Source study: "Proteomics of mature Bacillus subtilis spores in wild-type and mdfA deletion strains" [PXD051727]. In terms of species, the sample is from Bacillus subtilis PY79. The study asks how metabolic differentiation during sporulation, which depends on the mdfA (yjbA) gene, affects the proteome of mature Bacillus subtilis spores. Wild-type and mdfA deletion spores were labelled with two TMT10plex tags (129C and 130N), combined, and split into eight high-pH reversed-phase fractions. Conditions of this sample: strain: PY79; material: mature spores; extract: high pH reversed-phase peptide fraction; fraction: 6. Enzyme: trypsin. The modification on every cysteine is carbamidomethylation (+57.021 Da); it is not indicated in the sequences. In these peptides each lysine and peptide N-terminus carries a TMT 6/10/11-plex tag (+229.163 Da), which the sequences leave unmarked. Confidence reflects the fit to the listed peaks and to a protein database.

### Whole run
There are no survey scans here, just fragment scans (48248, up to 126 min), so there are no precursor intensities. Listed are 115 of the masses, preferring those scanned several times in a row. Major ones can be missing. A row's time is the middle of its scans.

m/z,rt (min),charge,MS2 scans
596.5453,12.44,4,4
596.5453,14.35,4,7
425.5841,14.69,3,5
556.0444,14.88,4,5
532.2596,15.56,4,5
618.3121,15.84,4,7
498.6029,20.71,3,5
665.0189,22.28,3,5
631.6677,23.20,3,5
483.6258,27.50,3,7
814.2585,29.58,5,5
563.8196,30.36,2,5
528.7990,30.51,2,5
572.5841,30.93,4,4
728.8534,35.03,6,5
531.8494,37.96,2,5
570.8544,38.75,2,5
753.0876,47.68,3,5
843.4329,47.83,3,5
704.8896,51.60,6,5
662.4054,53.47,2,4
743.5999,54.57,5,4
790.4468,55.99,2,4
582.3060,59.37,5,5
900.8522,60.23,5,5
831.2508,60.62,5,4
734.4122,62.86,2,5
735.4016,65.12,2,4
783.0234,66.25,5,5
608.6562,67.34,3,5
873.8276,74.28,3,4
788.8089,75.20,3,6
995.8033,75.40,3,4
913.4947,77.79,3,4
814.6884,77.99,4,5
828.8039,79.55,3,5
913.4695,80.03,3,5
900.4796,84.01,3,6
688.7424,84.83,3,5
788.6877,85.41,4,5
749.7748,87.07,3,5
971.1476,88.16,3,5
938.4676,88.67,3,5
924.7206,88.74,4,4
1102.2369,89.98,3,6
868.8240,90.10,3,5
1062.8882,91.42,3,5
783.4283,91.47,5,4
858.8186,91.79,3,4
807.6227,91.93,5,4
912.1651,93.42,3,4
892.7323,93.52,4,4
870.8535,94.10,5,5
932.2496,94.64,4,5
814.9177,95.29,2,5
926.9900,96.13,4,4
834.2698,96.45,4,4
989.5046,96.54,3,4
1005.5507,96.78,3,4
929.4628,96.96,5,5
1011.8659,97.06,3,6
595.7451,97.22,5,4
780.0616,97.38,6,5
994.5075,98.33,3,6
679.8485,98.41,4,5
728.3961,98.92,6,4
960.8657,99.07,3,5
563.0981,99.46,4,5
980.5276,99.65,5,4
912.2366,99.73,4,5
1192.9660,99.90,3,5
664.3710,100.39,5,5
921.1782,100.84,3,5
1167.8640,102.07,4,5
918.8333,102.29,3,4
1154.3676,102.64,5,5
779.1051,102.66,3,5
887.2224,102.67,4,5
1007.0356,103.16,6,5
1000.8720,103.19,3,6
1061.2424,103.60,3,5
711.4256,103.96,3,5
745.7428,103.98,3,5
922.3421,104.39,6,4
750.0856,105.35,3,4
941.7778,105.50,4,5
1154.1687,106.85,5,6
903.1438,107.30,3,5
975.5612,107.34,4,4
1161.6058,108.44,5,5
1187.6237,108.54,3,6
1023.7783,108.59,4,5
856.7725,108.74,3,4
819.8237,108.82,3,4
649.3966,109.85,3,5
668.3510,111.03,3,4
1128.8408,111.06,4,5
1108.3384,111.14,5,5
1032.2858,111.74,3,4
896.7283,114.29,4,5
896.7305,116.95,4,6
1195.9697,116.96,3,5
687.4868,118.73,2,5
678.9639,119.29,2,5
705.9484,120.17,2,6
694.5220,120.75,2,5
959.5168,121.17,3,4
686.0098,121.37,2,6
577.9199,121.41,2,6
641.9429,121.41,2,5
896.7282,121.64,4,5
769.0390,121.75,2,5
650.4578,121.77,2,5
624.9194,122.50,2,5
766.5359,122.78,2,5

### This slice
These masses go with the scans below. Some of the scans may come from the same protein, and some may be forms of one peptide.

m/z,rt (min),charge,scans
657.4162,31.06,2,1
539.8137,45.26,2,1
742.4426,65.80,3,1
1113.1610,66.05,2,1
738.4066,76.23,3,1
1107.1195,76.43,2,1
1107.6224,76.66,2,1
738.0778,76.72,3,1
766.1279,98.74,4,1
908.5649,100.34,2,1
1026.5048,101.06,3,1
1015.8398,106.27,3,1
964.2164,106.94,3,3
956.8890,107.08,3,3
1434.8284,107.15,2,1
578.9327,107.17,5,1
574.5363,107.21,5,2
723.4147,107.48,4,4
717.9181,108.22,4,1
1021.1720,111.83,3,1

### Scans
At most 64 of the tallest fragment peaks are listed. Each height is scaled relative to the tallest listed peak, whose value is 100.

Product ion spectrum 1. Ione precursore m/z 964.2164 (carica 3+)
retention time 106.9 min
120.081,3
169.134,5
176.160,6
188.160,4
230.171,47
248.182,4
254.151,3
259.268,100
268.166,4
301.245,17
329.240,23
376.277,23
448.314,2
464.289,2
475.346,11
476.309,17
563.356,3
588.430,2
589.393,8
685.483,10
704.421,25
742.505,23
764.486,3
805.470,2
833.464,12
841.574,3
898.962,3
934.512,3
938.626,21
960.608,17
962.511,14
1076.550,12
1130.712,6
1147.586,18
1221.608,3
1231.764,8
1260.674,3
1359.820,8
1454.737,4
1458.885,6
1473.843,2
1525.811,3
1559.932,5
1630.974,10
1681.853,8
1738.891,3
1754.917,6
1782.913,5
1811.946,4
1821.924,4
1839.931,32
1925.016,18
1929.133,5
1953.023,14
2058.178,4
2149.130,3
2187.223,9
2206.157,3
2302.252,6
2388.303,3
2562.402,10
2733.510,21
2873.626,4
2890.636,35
Proposed peptide: no peptide assigned

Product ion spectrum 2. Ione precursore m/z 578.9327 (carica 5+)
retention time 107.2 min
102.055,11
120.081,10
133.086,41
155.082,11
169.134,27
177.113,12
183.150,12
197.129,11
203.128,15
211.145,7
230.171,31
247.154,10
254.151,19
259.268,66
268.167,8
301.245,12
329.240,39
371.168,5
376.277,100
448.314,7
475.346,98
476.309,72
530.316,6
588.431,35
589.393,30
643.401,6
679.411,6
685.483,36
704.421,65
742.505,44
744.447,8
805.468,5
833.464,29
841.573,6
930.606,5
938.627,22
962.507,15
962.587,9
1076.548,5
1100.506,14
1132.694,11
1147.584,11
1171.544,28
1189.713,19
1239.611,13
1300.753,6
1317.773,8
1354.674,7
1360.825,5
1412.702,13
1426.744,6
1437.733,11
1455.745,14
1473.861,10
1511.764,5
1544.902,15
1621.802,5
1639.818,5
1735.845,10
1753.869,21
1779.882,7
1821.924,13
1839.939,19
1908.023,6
Proposed peptide: no peptide assigned

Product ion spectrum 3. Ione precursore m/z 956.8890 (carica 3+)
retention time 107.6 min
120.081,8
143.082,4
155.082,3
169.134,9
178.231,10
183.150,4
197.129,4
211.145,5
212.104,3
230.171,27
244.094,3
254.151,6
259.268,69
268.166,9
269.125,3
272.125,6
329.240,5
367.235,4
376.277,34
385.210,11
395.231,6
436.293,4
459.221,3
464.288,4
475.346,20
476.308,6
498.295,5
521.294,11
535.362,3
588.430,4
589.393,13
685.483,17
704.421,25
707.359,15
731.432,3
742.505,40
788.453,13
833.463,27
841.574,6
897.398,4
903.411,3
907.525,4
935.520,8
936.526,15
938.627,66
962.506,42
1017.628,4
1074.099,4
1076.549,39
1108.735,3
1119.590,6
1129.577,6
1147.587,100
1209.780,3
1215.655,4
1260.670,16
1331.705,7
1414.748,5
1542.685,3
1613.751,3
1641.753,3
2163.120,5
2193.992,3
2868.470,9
Proposed peptide: VFLDEENAIATVQTGIPVGPLVK - near certain
Matched peaks: imm. F (120.081), internal-GP (155.082), internal-PV-CO (169.134), internal-IP-CO (183.150), internal-PV (197.129), internal-IP (211.145), whole tag (230.171), internal-EN (244.094), internal-PVG (254.151), internal-GIP (268.166), b1 (329.240), internal-GIPV (367.235), y1 (376.277), internal-PVGPL (464.288), y2 (475.346), b2 (476.308), y3 (588.430), b3 (589.393), y4 (685.483), b4 (704.421), y5 (742.505), b5 (833.463), y6 (841.574), y7 (938.627), b6 (962.506), b7 (1076.549), y9 (1108.735), a8 (1119.590), b8-H2O (1129.577), b8 (1147.587), y10 (1209.780), b9 (1260.670), b10 (1331.705), b11-H2O (1414.748)
Likely interfering peptide: AGYPLGFIVAPIYIHEGWEEGYR/3 at m/z 956.17, with b3 (521.294), b5 (731.432), b6 (788.453), b7 (935.520)

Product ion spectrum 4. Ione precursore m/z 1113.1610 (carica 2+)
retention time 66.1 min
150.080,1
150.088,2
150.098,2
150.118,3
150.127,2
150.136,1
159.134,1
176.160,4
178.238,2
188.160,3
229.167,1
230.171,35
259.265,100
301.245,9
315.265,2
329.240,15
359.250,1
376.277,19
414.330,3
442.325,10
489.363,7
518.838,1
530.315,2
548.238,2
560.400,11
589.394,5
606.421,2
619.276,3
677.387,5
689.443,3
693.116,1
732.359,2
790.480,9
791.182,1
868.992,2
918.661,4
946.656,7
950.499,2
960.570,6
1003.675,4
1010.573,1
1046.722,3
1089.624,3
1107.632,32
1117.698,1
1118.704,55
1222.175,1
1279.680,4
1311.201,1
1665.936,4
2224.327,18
Proposed peptide: VIFKGDPGYTEAIK - near certain
Matched peaks: whole tag (230.171), a1 (301.245), b1 (329.240), y1-NH3 (359.250), y1 (376.277), a2 (414.330), b2 (442.325), y2 (489.363), internal-KGD (530.315), internal-PGYTE (548.238), y3 (560.400), b3 (589.394), internal-PGYTEA (619.276), internal-FKGD (677.387), y4 (689.443), b12++ (868.992), a4 (918.661), b4 (946.656), b5 (1003.675), y7 (1010.573), y8-H2O (1089.624), y8 (1107.632), b6 (1118.704), y10 (1279.680), b11 (1665.936)

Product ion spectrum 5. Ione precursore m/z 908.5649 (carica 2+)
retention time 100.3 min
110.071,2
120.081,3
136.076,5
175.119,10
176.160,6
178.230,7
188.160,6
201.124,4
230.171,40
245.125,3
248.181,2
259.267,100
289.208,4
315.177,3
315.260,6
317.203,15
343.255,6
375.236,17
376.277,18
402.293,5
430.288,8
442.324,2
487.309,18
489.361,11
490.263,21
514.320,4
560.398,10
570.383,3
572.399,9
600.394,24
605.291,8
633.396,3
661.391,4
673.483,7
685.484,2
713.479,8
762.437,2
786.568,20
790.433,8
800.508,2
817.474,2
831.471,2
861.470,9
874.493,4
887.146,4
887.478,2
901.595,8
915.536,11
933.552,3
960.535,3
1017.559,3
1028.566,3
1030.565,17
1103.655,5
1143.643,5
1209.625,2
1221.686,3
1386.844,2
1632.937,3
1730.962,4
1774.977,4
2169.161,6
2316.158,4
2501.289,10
Proposed peptide: SIGLISDN[Deamidated]LLALK - near certain
Matched peaks: whole tag (230.171), a1 (289.208), b1 (317.203), y1 (376.277), a2 (402.293), b2 (430.288), b3 (487.309), y2 (489.361), y3 (560.398), a4 (572.399), b4 (600.394), y4 (673.483), a5 (685.484), b5 (713.479), y5 (786.568), b6 (800.508), y6 (901.595), b7 (915.536), b8 (1030.565), y8 (1103.655), b9 (1143.643), y11 (1386.844)

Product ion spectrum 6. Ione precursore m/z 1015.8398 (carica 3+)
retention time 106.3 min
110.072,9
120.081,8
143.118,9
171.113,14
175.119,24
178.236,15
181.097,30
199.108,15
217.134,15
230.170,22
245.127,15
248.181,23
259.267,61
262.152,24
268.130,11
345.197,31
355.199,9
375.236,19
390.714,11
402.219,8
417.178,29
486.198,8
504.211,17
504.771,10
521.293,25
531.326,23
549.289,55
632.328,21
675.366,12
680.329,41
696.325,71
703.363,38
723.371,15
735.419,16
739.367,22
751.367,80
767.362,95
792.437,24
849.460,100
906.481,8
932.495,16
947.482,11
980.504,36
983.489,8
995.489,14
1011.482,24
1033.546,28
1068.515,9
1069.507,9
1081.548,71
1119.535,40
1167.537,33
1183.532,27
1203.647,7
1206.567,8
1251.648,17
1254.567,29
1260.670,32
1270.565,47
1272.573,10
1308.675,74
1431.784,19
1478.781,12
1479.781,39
Proposed peptide: DGFM[Oxidation]APFGDSPTVGIGGITMGGGFGVLSR - near certain
Matched peaks: imm. F (120.081), internal-GI-CO (143.118), internal-GI (171.113), y1 (175.119), internal-PT-H2O (181.097), internal-PT (199.108), whole tag (230.170), y2-NH3 (245.127), y2 (262.152), b1 (345.197), internal-PTVG (355.199), y3 (375.236), b2 (402.219), internal-PFGD (417.178), internal-PFGDS (504.211), a3 (521.293), y5 (531.326), b3 (549.289), b4-CH4SO (632.328), b4 (696.325), b5-CH4SO (703.363), y7 (735.419), a5 (739.367), b5 (767.362), y8 (792.437), y9 (849.460), b7-CH4SO (947.482), y10 (980.504), a7 (983.489), b7 (1011.482), y11 (1081.548), b9-CH4SO (1119.535), b9 (1183.532), b10-CH4SO (1206.567), y13 (1251.648), b10 (1270.565), y14 (1308.675), y16 (1478.781)

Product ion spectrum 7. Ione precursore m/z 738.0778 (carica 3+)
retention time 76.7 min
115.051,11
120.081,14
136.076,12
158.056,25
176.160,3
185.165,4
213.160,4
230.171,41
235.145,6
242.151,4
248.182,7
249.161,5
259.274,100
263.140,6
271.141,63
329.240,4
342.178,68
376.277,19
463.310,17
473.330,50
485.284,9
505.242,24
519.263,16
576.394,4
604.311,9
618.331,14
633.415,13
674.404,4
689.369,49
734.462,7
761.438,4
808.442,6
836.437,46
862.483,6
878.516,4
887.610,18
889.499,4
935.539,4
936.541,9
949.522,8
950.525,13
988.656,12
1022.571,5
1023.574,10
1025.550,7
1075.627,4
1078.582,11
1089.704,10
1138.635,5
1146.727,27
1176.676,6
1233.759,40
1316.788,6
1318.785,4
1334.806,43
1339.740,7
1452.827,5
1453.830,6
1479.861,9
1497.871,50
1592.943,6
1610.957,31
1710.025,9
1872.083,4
Proposed peptide: SSDVAFLQLSGGSTGLSK - near certain
Matched peaks: imm. F (120.081), whole tag (230.171), y1 (376.277), y2 (463.310), b3 (519.263), y3 (576.394), b4 (618.331), y4 (633.415), b5 (689.369), y5 (734.462), a6 (808.442), b6 (836.437), y7 (878.516), y8 (935.539), b7 (949.522), y9 (1022.571)

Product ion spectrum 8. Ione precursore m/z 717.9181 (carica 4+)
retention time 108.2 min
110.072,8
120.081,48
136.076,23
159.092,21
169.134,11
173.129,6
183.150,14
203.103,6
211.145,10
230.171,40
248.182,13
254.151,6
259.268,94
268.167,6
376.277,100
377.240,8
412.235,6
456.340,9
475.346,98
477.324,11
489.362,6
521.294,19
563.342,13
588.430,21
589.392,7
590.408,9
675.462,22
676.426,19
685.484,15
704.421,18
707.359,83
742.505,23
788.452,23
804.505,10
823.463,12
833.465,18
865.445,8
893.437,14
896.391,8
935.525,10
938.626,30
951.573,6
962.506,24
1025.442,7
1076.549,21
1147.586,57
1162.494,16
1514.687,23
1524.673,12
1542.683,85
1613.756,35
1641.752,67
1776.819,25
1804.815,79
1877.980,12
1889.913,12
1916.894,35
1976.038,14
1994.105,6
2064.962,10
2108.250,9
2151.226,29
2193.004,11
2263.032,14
Same neutral mass as scan 3, in a different charge state. The peaks in common include scan 3's b7, b8, y1, y2, y3, y4, y5 and y7.
Proposed peptide: VFLDEENAIATVQTGIPVGPLVK - near certain
Matched peaks: imm. F (120.081), whole tag (230.171), internal-PVG (254.151), internal-GIP (268.167), y1 (376.277), y2 (475.346), y3 (588.430), b3 (589.392), a4 (676.426), y4 (685.484), b4 (704.421), y5 (742.505), b5 (833.465), y7 (938.626), b6 (962.506), b7 (1076.549), b8 (1147.586)

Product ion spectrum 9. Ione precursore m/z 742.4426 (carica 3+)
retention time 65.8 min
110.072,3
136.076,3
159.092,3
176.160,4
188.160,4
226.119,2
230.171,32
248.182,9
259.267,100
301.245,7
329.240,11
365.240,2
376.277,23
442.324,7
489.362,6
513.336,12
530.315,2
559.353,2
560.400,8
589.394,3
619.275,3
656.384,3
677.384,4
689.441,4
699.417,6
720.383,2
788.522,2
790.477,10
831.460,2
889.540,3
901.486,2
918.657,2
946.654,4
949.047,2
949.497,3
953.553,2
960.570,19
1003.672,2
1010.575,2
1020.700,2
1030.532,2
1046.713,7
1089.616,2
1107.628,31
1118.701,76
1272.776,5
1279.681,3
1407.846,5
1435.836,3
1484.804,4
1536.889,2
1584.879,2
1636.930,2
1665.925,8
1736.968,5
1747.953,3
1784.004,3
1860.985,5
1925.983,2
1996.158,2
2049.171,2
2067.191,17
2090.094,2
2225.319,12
Same neutral mass as scan 4, at another charge and at about the same time. Recurring here: that scan's b11, y1, y2, y3, y4, y7, y8 and y10.
Proposed peptide: VIFKGDPGYTEAIK - near certain
Matched peaks: imm. Y (136.076), whole tag (230.171), a1 (301.245), b1 (329.240), y1 (376.277), b2 (442.324), y2 (489.362), internal-KGD (530.315), y3 (560.400), b3 (589.394), internal-PGYTEA (619.275), internal-FKGD (677.384), y4 (689.441), a4 (918.657), b4 (946.654), y13++ (949.047), y6 (953.553), b5 (1003.672), y7 (1010.575), y8-H2O (1089.616), y8 (1107.628), b6 (1118.701), b8 (1272.776), y10 (1279.681), a9 (1407.846), b9 (1435.836), b10 (1536.889), y11 (1636.930), b11 (1665.925), b12 (1736.968), y12 (1784.004), p (2225.319)

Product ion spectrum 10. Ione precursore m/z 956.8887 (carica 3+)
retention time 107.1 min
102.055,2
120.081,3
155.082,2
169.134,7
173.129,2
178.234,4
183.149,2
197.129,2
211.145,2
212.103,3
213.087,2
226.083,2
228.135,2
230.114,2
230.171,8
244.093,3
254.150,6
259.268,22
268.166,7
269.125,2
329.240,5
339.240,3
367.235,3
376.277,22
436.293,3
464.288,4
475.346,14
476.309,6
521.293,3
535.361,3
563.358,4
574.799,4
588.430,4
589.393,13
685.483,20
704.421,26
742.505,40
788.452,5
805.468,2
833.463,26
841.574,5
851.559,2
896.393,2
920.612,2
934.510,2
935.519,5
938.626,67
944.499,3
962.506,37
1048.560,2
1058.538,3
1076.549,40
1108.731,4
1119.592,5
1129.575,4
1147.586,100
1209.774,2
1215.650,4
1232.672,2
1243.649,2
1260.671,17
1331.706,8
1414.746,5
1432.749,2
Same precursor as scan 3. Recurring here: that scan's y2, y3, y4, y5, y6, y7, y9 and y10.
Proposed peptide: VFLDEENAIATVQTGIPVGPLVK - near certain
Matched peaks: imm. E (102.055), imm. F (120.081), internal-GP (155.082), internal-PV-CO (169.134), internal-IP-CO (183.149), internal-PV (197.129), internal-IP (211.145), internal-QT-H2O (212.103), internal-EN-H2O (226.083), internal-VQ (228.135), internal-QT (230.114), whole tag (230.171), internal-EN (244.093), internal-PVG (254.150), internal-GIP (268.166), b1 (329.240), internal-GIPV (367.235), y1 (376.277), internal-PVGPL (464.288), y2 (475.346), b2 (476.309), internal-PVGPLV (563.358), y3 (588.430), b3 (589.393), y4 (685.483), b4 (704.421), y5 (742.505), a5 (805.468), b5 (833.463), y6 (841.574), a6 (934.510), y7 (938.626), b6-H2O (944.499), b6 (962.506), a7 (1048.560), b7-H2O (1058.538), b7 (1076.549), y9 (1108.731), a8 (1119.592), b8-H2O (1129.575), b8 (1147.586), y10 (1209.774), a9 (1232.672), b9-NH3 (1243.649), b9 (1260.671), b10 (1331.706), b11-H2O (1414.746), b11 (1432.749)

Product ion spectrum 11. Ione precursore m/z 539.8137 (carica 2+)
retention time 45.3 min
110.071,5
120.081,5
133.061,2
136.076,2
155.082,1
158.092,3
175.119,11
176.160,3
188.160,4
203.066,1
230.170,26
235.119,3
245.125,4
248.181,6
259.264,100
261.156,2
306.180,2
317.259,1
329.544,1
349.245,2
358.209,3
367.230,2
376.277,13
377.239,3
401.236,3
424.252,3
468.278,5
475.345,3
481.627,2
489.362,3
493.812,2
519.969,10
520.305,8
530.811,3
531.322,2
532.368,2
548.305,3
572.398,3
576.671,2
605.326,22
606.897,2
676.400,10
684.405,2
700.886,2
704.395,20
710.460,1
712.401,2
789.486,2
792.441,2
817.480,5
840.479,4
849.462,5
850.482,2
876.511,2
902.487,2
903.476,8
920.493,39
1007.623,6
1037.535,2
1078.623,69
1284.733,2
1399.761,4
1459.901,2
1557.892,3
Relative to scan 6, this peptide measures about 1966.88 Da lighter. Recurring here: scan 6's y1, y5 and y8.
Proposed peptide: GGGFGVLSR - near certain
Matched peaks: imm. F (120.081), y1-NH3 (158.092), y1 (175.119), whole tag (230.170), y2-NH3 (245.125), y3-NH3 (358.209), b3 (401.236), p-H2O++ (530.811), y5 (531.322), b4 (548.305), b5 (605.326), a6 (676.400), b6 (704.395), a7 (789.486), y8 (792.441), b7 (817.480), p (1078.623)

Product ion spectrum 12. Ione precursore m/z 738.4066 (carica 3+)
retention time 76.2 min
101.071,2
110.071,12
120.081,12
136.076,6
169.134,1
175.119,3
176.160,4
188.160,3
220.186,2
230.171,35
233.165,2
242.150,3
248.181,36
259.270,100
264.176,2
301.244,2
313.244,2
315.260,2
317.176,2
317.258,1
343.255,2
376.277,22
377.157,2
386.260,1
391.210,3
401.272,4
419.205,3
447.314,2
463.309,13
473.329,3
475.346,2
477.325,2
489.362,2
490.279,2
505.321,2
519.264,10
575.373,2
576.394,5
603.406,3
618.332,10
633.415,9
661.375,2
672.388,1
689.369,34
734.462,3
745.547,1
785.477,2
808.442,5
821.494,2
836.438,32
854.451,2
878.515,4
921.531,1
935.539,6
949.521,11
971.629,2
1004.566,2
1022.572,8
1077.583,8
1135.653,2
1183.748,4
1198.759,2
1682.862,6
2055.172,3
Proposed peptide: SSDVAFLQLSGGSTGLSK at M+1 - very likely
Matched peaks: imm. Q (101.071), imm. F (120.081), whole tag (230.171), internal-LQ (242.150), y1 (376.277), y2 (463.309), b3 (519.264), y3 (576.394), b4 (618.332), y4 (633.415), a5 (661.375), b5 (689.369), y5 (734.462), a6 (808.442), y6 (821.494), b6 (836.438), y7 (878.515), a7 (921.531), y8 (935.539), b7 (949.521), y9-H2O (1004.566), y9 (1022.572), b8 (1077.583), y10 (1135.653)

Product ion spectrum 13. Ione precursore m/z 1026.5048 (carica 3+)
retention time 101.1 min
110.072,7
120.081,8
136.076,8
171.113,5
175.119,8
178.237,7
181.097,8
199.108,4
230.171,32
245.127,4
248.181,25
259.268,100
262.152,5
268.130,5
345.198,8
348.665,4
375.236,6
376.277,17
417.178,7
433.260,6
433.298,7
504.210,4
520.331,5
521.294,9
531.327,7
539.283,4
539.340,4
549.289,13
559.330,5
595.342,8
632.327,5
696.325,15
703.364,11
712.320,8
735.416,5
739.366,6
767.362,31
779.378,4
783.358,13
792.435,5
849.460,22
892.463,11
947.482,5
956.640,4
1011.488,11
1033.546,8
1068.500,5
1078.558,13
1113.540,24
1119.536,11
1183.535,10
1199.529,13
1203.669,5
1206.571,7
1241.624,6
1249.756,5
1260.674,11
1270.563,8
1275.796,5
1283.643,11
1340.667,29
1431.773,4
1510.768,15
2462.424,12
Against scan 6, this peptide measures about 31.99 Da heavier. Shared peaks include scan 6's b10, y1, y2, y3, y5, y7, y8 and y9. Shifted by that mass: scan 6's y11 to 1113.540, y13 to 1283.643, y14 to 1340.667, y16 to 1510.768.
Proposed peptide: DGFM[Oxidation]APFGDSPTVGIGGITM[Dioxidation]GGGFGVLSR - very likely
Matched peaks: imm. F (120.081), y1 (175.119), whole tag (230.171), y2-NH3 (245.127), y2 (262.152), b1 (345.198), y3 (375.236), internal-PFGD (417.178), internal-PFGDS (504.210), a3 (521.294), y5 (531.327), b3 (549.289), b4-CH4SO (632.327), b4 (696.325), b5-CH4SO (703.364), y7 (735.416), a5 (739.366), b5 (767.362), y8 (792.435), y9 (849.460), b7-CH4SO (947.482), b7 (1011.488), b8 (1068.500), y11 (1113.540), b9-CH4SO (1119.536), b9 (1183.535), b10-CH4SO (1206.571), b10 (1270.563), y13 (1283.643), y14 (1340.667), y16 (1510.768)

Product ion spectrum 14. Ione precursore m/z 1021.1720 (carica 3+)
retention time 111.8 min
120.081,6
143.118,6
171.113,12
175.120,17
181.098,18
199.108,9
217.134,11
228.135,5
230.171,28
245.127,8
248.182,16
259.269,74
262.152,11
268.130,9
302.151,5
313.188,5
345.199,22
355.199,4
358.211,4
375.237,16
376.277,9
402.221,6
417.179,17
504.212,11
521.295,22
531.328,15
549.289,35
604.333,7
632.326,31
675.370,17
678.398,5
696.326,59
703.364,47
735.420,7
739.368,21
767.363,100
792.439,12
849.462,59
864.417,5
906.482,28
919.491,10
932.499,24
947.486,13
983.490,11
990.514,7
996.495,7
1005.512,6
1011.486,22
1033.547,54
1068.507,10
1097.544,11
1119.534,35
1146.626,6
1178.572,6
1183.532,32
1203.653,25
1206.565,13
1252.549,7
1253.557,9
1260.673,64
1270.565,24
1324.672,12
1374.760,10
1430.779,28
Against scan 6, this peptide measures about 16.00 Da heavier. Recurring here: that scan's b10, y1, y2, y3, y5, y7, y8 and y9. Moved by the same mass: scan 6's y10 to 996.495, y11 to 1097.544, y14 to 1324.672.
Proposed peptide: DGFM[Oxidation]APFGDSPTVGIGGITM[Oxidation]GGGFGVLSR - near certain
Matched peaks: imm. F (120.081), internal-GI-CO (143.118), internal-GI (171.113), y1 (175.120), internal-PT-H2O (181.098), internal-PT (199.108), internal-GIG (228.135), whole tag (230.171), y2-NH3 (245.127), y2 (262.152), internal-PFG (302.151), b1 (345.199), internal-PTVG (355.199), y3-NH3 (358.211), y3 (375.237), b2 (402.221), internal-PFGD (417.179), internal-PFGDS (504.212), a3 (521.295), y5 (531.328), b3 (549.289), b4-CH4SO (632.326), y6 (678.398), b4 (696.326), b5-CH4SO (703.364), y7 (735.420), a5 (739.368), b5 (767.363), y8 (792.439), y9 (849.462), b6 (864.417), y10-CH4SO (932.499), b7-CH4SO (947.486), a7 (983.490), y10 (996.495), b7 (1011.486), y11-CH4SO (1033.547), b8 (1068.507), y11 (1097.544), b9-CH4SO (1119.534), y12-CH4SO (1146.626), b9 (1183.532), y13-CH4SO (1203.653), b10-CH4SO (1206.565), b10-H2O (1252.549), b10-H2O M+1 (1253.557), y14-CH4SO (1260.673), b10 (1270.565), y14 (1324.672), y16-CH4SO (1430.779)

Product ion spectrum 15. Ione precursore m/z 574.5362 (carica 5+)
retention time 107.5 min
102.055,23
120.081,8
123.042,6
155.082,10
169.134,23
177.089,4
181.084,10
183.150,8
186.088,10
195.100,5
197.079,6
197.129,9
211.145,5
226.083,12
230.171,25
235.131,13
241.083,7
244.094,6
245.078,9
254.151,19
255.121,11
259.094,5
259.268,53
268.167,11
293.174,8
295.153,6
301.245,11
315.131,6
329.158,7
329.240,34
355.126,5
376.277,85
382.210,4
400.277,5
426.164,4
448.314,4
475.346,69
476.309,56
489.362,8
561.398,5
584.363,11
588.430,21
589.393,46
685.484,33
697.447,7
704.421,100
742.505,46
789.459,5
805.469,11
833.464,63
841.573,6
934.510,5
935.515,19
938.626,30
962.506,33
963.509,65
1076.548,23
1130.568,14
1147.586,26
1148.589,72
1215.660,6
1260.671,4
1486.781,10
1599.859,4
Same neutral mass as scan 10, at another charge and at about the same time. Recurring here: scan 10's b9, y1, y2, y3, y4, y5, y6 and y7.
Proposed peptide: VFLDEENAIATVQTGIPVGPLVK - near certain
Matched peaks: imm. E (102.055), imm. F (120.081), internal-GP (155.082), internal-PV-CO (169.134), internal-IP-CO (183.150), internal-NA (186.088), internal-PV (197.129), internal-IP (211.145), internal-EN-H2O (226.083), whole tag (230.171), internal-EE-H2O (241.083), internal-EN (244.094), internal-DE (245.078), internal-PVG (254.151), internal-EE (259.094), internal-GIP (268.167), a1 (301.245), internal-ENA (315.131), b1 (329.240), y1 (376.277), a2 (448.314), y2 (475.346), b2 (476.309), a3 (561.398), y3 (588.430), b3 (589.393), y4 (685.484), b4 (704.421), y5 (742.505), a5 (805.469), b5 (833.464), y6 (841.573), a6 (934.510), y7 (938.626), b6 (962.506), b7 (1076.548), b8-NH3 (1130.568), b8 (1147.586), b9 (1260.671)

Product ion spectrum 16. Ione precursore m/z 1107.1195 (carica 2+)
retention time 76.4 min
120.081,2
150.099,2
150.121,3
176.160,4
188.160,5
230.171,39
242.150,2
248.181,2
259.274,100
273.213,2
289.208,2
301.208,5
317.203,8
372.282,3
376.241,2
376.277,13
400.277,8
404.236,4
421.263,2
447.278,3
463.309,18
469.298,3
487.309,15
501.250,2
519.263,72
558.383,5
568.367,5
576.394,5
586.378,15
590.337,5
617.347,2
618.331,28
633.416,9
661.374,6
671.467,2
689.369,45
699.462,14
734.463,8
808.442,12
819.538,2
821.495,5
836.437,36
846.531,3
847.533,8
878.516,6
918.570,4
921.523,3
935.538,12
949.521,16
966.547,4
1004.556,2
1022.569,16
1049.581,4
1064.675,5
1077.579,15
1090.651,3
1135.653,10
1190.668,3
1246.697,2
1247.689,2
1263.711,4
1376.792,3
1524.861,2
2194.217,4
Proposed peptide: SSDVAFLQLSGGSTGLSK at M+1 - near certain
Matched peaks: imm. F (120.081), whole tag (230.171), internal-LQ (242.150), a1 (289.208), b1 (317.203), a2 (376.241), y1 (376.277), b2 (404.236), y2 (463.309), b3-H2O (501.250), b3 (519.263), y3-H2O (558.383), y3 (576.394), a4 (590.337), b4 (618.331), y4 (633.416), a5 (661.374), b5 (689.369), y5 (734.463), a6 (808.442), y6 (821.495), b6 (836.437), y7 (878.516), a7 (921.523), y8 (935.538), b7 (949.521), y9-H2O (1004.556), y9 (1022.569), a8 (1049.581), b8 (1077.579), y10 (1135.653), b9 (1190.668), y11-NH3 (1246.697), y11 (1263.711), y12 (1376.792)

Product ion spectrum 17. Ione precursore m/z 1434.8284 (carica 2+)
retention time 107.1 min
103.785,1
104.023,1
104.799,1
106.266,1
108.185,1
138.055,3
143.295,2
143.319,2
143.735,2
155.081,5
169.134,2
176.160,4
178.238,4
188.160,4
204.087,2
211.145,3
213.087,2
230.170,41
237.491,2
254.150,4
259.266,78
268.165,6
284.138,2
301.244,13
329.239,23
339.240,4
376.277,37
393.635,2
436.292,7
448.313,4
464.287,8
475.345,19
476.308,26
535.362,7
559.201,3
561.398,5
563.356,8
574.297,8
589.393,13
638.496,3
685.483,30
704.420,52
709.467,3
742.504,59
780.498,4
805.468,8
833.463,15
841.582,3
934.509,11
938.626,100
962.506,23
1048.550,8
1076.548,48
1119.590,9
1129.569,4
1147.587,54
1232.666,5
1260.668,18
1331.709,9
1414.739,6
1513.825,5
Same neutral mass as scan 8, at another charge. Shared peaks include scan 8's b6, b7, b8, y1, y2, y4, y5 and y7.
Proposed peptide: VFLDEENAIATVQTGIPVGPLVK - near certain
Matched peaks: internal-GP (155.081), internal-IP (211.145), whole tag (230.170), internal-PVG (254.150), internal-GIP (268.165), a1 (301.244), b1 (329.239), y1 (376.277), a2 (448.313), internal-PVGPL (464.287), y2 (475.345), b2 (476.308), a3 (561.398), internal-PVGPLV (563.356), b3 (589.393), y4 (685.483), b4 (704.420), y5 (742.504), a5 (805.468), b5 (833.463), a6 (934.509), y7 (938.626), b6 (962.506), a7 (1048.550), b7 (1076.548), a8 (1119.590), b8-H2O (1129.569), b8 (1147.587), b9 (1260.668), b10 (1331.709), b11-H2O (1414.739), b12-H2O (1513.825)

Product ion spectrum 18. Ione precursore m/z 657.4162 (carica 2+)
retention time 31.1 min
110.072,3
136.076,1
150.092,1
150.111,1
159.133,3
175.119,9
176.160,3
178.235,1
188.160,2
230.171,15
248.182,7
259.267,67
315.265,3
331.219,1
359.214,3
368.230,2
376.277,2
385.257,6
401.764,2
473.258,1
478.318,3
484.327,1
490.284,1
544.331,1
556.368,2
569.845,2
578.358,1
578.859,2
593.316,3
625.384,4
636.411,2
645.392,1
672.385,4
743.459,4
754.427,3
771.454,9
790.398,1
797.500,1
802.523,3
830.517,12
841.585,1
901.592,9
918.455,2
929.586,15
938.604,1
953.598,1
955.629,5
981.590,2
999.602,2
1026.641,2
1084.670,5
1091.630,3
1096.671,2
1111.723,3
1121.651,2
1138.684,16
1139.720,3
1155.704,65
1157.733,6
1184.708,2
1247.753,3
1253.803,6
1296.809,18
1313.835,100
Proposed peptide: ENKVPLR - very likely
Matched peaks: y1 (175.119), whole tag (230.171), a1 (331.219), b1 (359.214), y3-NH3 (368.230), y3 (385.257), b2 (473.258), y6++ (478.318), y4 (484.327), a3 (802.523), b3 (830.517), y5 (841.585), a4 (901.592), b4 (929.586), y6-NH3 (938.604), y6 (955.629), b5 (1026.641), a6 (1111.723), b6 (1139.720), p (1313.835)

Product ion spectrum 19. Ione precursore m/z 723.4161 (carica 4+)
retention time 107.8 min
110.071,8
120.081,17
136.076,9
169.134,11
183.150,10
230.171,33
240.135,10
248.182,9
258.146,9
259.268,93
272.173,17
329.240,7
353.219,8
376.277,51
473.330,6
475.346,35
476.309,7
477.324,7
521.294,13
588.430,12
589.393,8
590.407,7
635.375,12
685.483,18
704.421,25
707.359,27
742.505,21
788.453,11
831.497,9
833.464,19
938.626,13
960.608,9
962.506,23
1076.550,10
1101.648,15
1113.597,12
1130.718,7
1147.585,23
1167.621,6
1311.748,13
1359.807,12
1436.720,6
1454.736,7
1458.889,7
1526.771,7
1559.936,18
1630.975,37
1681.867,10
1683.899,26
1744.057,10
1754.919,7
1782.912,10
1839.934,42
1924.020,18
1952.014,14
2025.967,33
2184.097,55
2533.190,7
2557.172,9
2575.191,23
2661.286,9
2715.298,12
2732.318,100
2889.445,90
Proposed peptide: unidentified

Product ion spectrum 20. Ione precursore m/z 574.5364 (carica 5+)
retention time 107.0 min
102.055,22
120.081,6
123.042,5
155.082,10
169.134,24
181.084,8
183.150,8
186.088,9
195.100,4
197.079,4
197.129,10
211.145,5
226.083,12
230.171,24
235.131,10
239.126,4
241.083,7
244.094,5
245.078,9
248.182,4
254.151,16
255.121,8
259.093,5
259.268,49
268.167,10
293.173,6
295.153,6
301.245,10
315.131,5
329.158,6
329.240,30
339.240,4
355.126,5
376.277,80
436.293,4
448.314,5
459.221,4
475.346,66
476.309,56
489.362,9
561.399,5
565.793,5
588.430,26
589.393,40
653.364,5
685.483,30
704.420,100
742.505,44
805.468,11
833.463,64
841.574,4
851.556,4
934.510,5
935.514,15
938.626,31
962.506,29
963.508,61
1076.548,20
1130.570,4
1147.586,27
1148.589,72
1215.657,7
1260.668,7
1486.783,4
Same neutral mass as scan 3, at another charge. Recurring here: that scan's b9, y1, y2, y3, y4, y5, y6 and y7.
Proposed peptide: VFLDEENAIATVQTGIPVGPLVK - near certain
Matched peaks: imm. E (102.055), imm. F (120.081), internal-GP (155.082), internal-PV-CO (169.134), internal-IP-CO (183.150), internal-NA (186.088), internal-PV (197.129), internal-IP (211.145), internal-EN-H2O (226.083), whole tag (230.171), internal-EE-H2O (241.083), internal-EN (244.094), internal-DE (245.078), internal-PVG (254.151), internal-EE (259.093), internal-GIP (268.167), a1 (301.245), internal-ENA (315.131), b1 (329.240), y1 (376.277), a2 (448.314), y2 (475.346), b2 (476.309), a3 (561.399), y3 (588.430), b3 (589.393), y4 (685.483), b4 (704.420), y5 (742.505), a5 (805.468), b5 (833.463), y6 (841.574), a6 (934.510), y7 (938.626), b6 (962.506), b7 (1076.548), b8-NH3 (1130.570), b8 (1147.586), b9 (1260.668)

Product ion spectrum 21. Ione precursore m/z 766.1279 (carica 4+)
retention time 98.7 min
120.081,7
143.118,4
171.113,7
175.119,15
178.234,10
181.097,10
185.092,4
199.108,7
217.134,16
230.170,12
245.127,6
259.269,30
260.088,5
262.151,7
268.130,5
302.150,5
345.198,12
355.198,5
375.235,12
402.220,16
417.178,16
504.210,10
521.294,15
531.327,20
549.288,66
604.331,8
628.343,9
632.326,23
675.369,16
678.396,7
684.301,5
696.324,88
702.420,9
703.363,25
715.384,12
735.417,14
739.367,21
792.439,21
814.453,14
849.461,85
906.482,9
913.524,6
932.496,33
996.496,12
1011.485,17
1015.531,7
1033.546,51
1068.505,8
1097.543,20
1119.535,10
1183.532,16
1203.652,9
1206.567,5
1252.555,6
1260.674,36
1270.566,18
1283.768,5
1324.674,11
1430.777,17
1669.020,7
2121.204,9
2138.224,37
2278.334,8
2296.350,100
The same neutral mass as scan 14, at another charge, but 13 min earlier. The peaks in common include that scan's y5, y6, y7, y8, y9, y10, y11 and y14.
Proposed peptide: DGFM[Oxidation]APFGDSPTVGIGGITM[Oxidation]GGGFGVLSR - near certain
Matched peaks: imm. F (120.081), internal-GI-CO (143.118), internal-GI (171.113), y1 (175.119), internal-PT-H2O (181.097), internal-SP (185.092), internal-PT (199.108), whole tag (230.170), y2-NH3 (245.127), internal-GDS (260.088), y2 (262.151), internal-PFG (302.150), b1 (345.198), internal-PTVG (355.198), y3 (375.235), b2 (402.220), internal-PFGD (417.178), internal-PFGDS (504.210), a3 (521.294), y5 (531.327), b3 (549.288), b4-CH4SO (632.326), y6 (678.396), b4 (696.324), b5-CH4SO (703.363), y7 (735.417), y8 (792.439), y9 (849.461), y10-CH4SO (932.496), y10 (996.496), b7 (1011.485), y11-CH4SO (1033.546), b8 (1068.505), y11 (1097.543), b9-CH4SO (1119.535), b9 (1183.532), y13-CH4SO (1203.652), b10-CH4SO (1206.567), b10-H2O (1252.555), y14-CH4SO (1260.674), b10 (1270.566), y14 (1324.674), y16-CH4SO (1430.777)
Likely interfering peptide: GDLAEVVVNALKPIQDR/3 at m/z 765.79, with y5 (628.343), b5 (715.384), b6 (814.453), b7 (913.524), y9 (1283.768)

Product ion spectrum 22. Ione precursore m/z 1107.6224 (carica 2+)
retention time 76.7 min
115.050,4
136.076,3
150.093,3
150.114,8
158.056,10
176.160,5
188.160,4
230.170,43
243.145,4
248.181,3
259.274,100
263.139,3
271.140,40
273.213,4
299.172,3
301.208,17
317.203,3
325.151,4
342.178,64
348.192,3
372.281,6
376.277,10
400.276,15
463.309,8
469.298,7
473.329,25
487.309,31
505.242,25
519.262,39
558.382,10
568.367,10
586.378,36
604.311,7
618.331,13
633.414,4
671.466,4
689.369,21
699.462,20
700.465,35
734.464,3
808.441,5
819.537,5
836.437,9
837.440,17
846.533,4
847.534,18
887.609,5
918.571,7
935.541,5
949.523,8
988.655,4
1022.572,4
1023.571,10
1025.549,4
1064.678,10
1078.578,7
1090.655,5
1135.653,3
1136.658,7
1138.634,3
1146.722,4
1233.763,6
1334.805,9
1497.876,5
Proposed peptide: SSDVAFLQLSGGSTGLSK at M+2 - very likely
Matched peaks: whole tag (230.170), b1 (317.203), y1 (376.277), y2 (463.309), b3 (519.262), y3-H2O (558.382), b4 (618.331), y4 (633.414), b5 (689.369), y5 (734.464), a6 (808.441), b6 (836.437), b6 M+1 (837.440), y8 (935.541), b7 (949.523), y9 (1022.572), y9 M+1 (1023.571), y10 (1135.653), y10 M+1 (1136.658)

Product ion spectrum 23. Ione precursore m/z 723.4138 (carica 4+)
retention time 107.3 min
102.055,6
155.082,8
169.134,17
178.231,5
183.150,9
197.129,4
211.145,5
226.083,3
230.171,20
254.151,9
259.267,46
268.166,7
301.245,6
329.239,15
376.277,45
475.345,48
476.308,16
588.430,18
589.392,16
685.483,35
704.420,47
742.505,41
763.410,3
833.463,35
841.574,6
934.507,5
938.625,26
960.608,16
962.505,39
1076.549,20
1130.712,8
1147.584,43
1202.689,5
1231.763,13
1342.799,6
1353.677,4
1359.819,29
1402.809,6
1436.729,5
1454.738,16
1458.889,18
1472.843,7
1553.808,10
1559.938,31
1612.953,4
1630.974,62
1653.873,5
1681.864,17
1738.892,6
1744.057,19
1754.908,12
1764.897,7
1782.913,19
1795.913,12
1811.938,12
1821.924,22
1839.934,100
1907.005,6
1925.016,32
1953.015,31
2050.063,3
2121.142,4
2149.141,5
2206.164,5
Proposed peptide: unknown

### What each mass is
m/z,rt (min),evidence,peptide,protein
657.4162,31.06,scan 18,ENKVPLR,yvdP
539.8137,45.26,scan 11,GGGFGVLSR,yvdP
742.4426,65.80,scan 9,VIFKGDPGYTEAIK,yvdP
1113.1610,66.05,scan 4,VIFKGDPGYTEAIK,yvdP
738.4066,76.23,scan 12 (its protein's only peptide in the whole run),SSDVAFLQLSGGSTGLSK at M+1,dhbE (rests on one peptide)
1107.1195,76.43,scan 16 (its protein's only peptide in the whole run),SSDVAFLQLSGGSTGLSK at M+1,dhbE (rests on one peptide)
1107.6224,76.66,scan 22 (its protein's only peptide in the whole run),SSDVAFLQLSGGSTGLSK at M+2,dhbE (rests on one peptide)
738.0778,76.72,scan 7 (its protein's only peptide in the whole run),SSDVAFLQLSGGSTGLSK,dhbE (rests on one peptide)
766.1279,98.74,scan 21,DGFM[Oxidation]APFGDSPTVGIGGITM[Oxidation]GGGFGVLSR,yvdP
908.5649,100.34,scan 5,SIGLISDN[Deamidated]LLALK,yvdP
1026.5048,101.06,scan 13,DGFM[Oxidation]APFGDSPTVGIGGITM[Dioxidation]GGGFGVLSR,yvdP
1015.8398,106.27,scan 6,DGFM[Oxidation]APFGDSPTVGIGGITMGGGFGVLSR,yvdP
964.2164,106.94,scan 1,no label,-
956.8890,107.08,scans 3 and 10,VFLDEENAIATVQTGIPVGPLVK,yvdP
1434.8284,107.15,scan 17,VFLDEENAIATVQTGIPVGPLVK,yvdP
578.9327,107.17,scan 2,no label,-
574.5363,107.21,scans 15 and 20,VFLDEENAIATVQTGIPVGPLVK,yvdP
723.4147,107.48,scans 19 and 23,no label,-
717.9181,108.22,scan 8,VFLDEENAIATVQTGIPVGPLVK,yvdP
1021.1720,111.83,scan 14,DGFM[Oxidation]APFGDSPTVGIGGITM[Oxidation]GGGFGVLSR,yvdP

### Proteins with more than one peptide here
- Scans 3, 4, 5, 6, 8, 9, 10, 11, 13, 14, 15, 17, 18, 20 and 21: 6 peptides of Uncharacterized FAD-linked oxidoreductase YvdP (yvdP, O06997). These scans cover residues 10-23, 54-60, 89-111 and 116-157 of its 447 residues.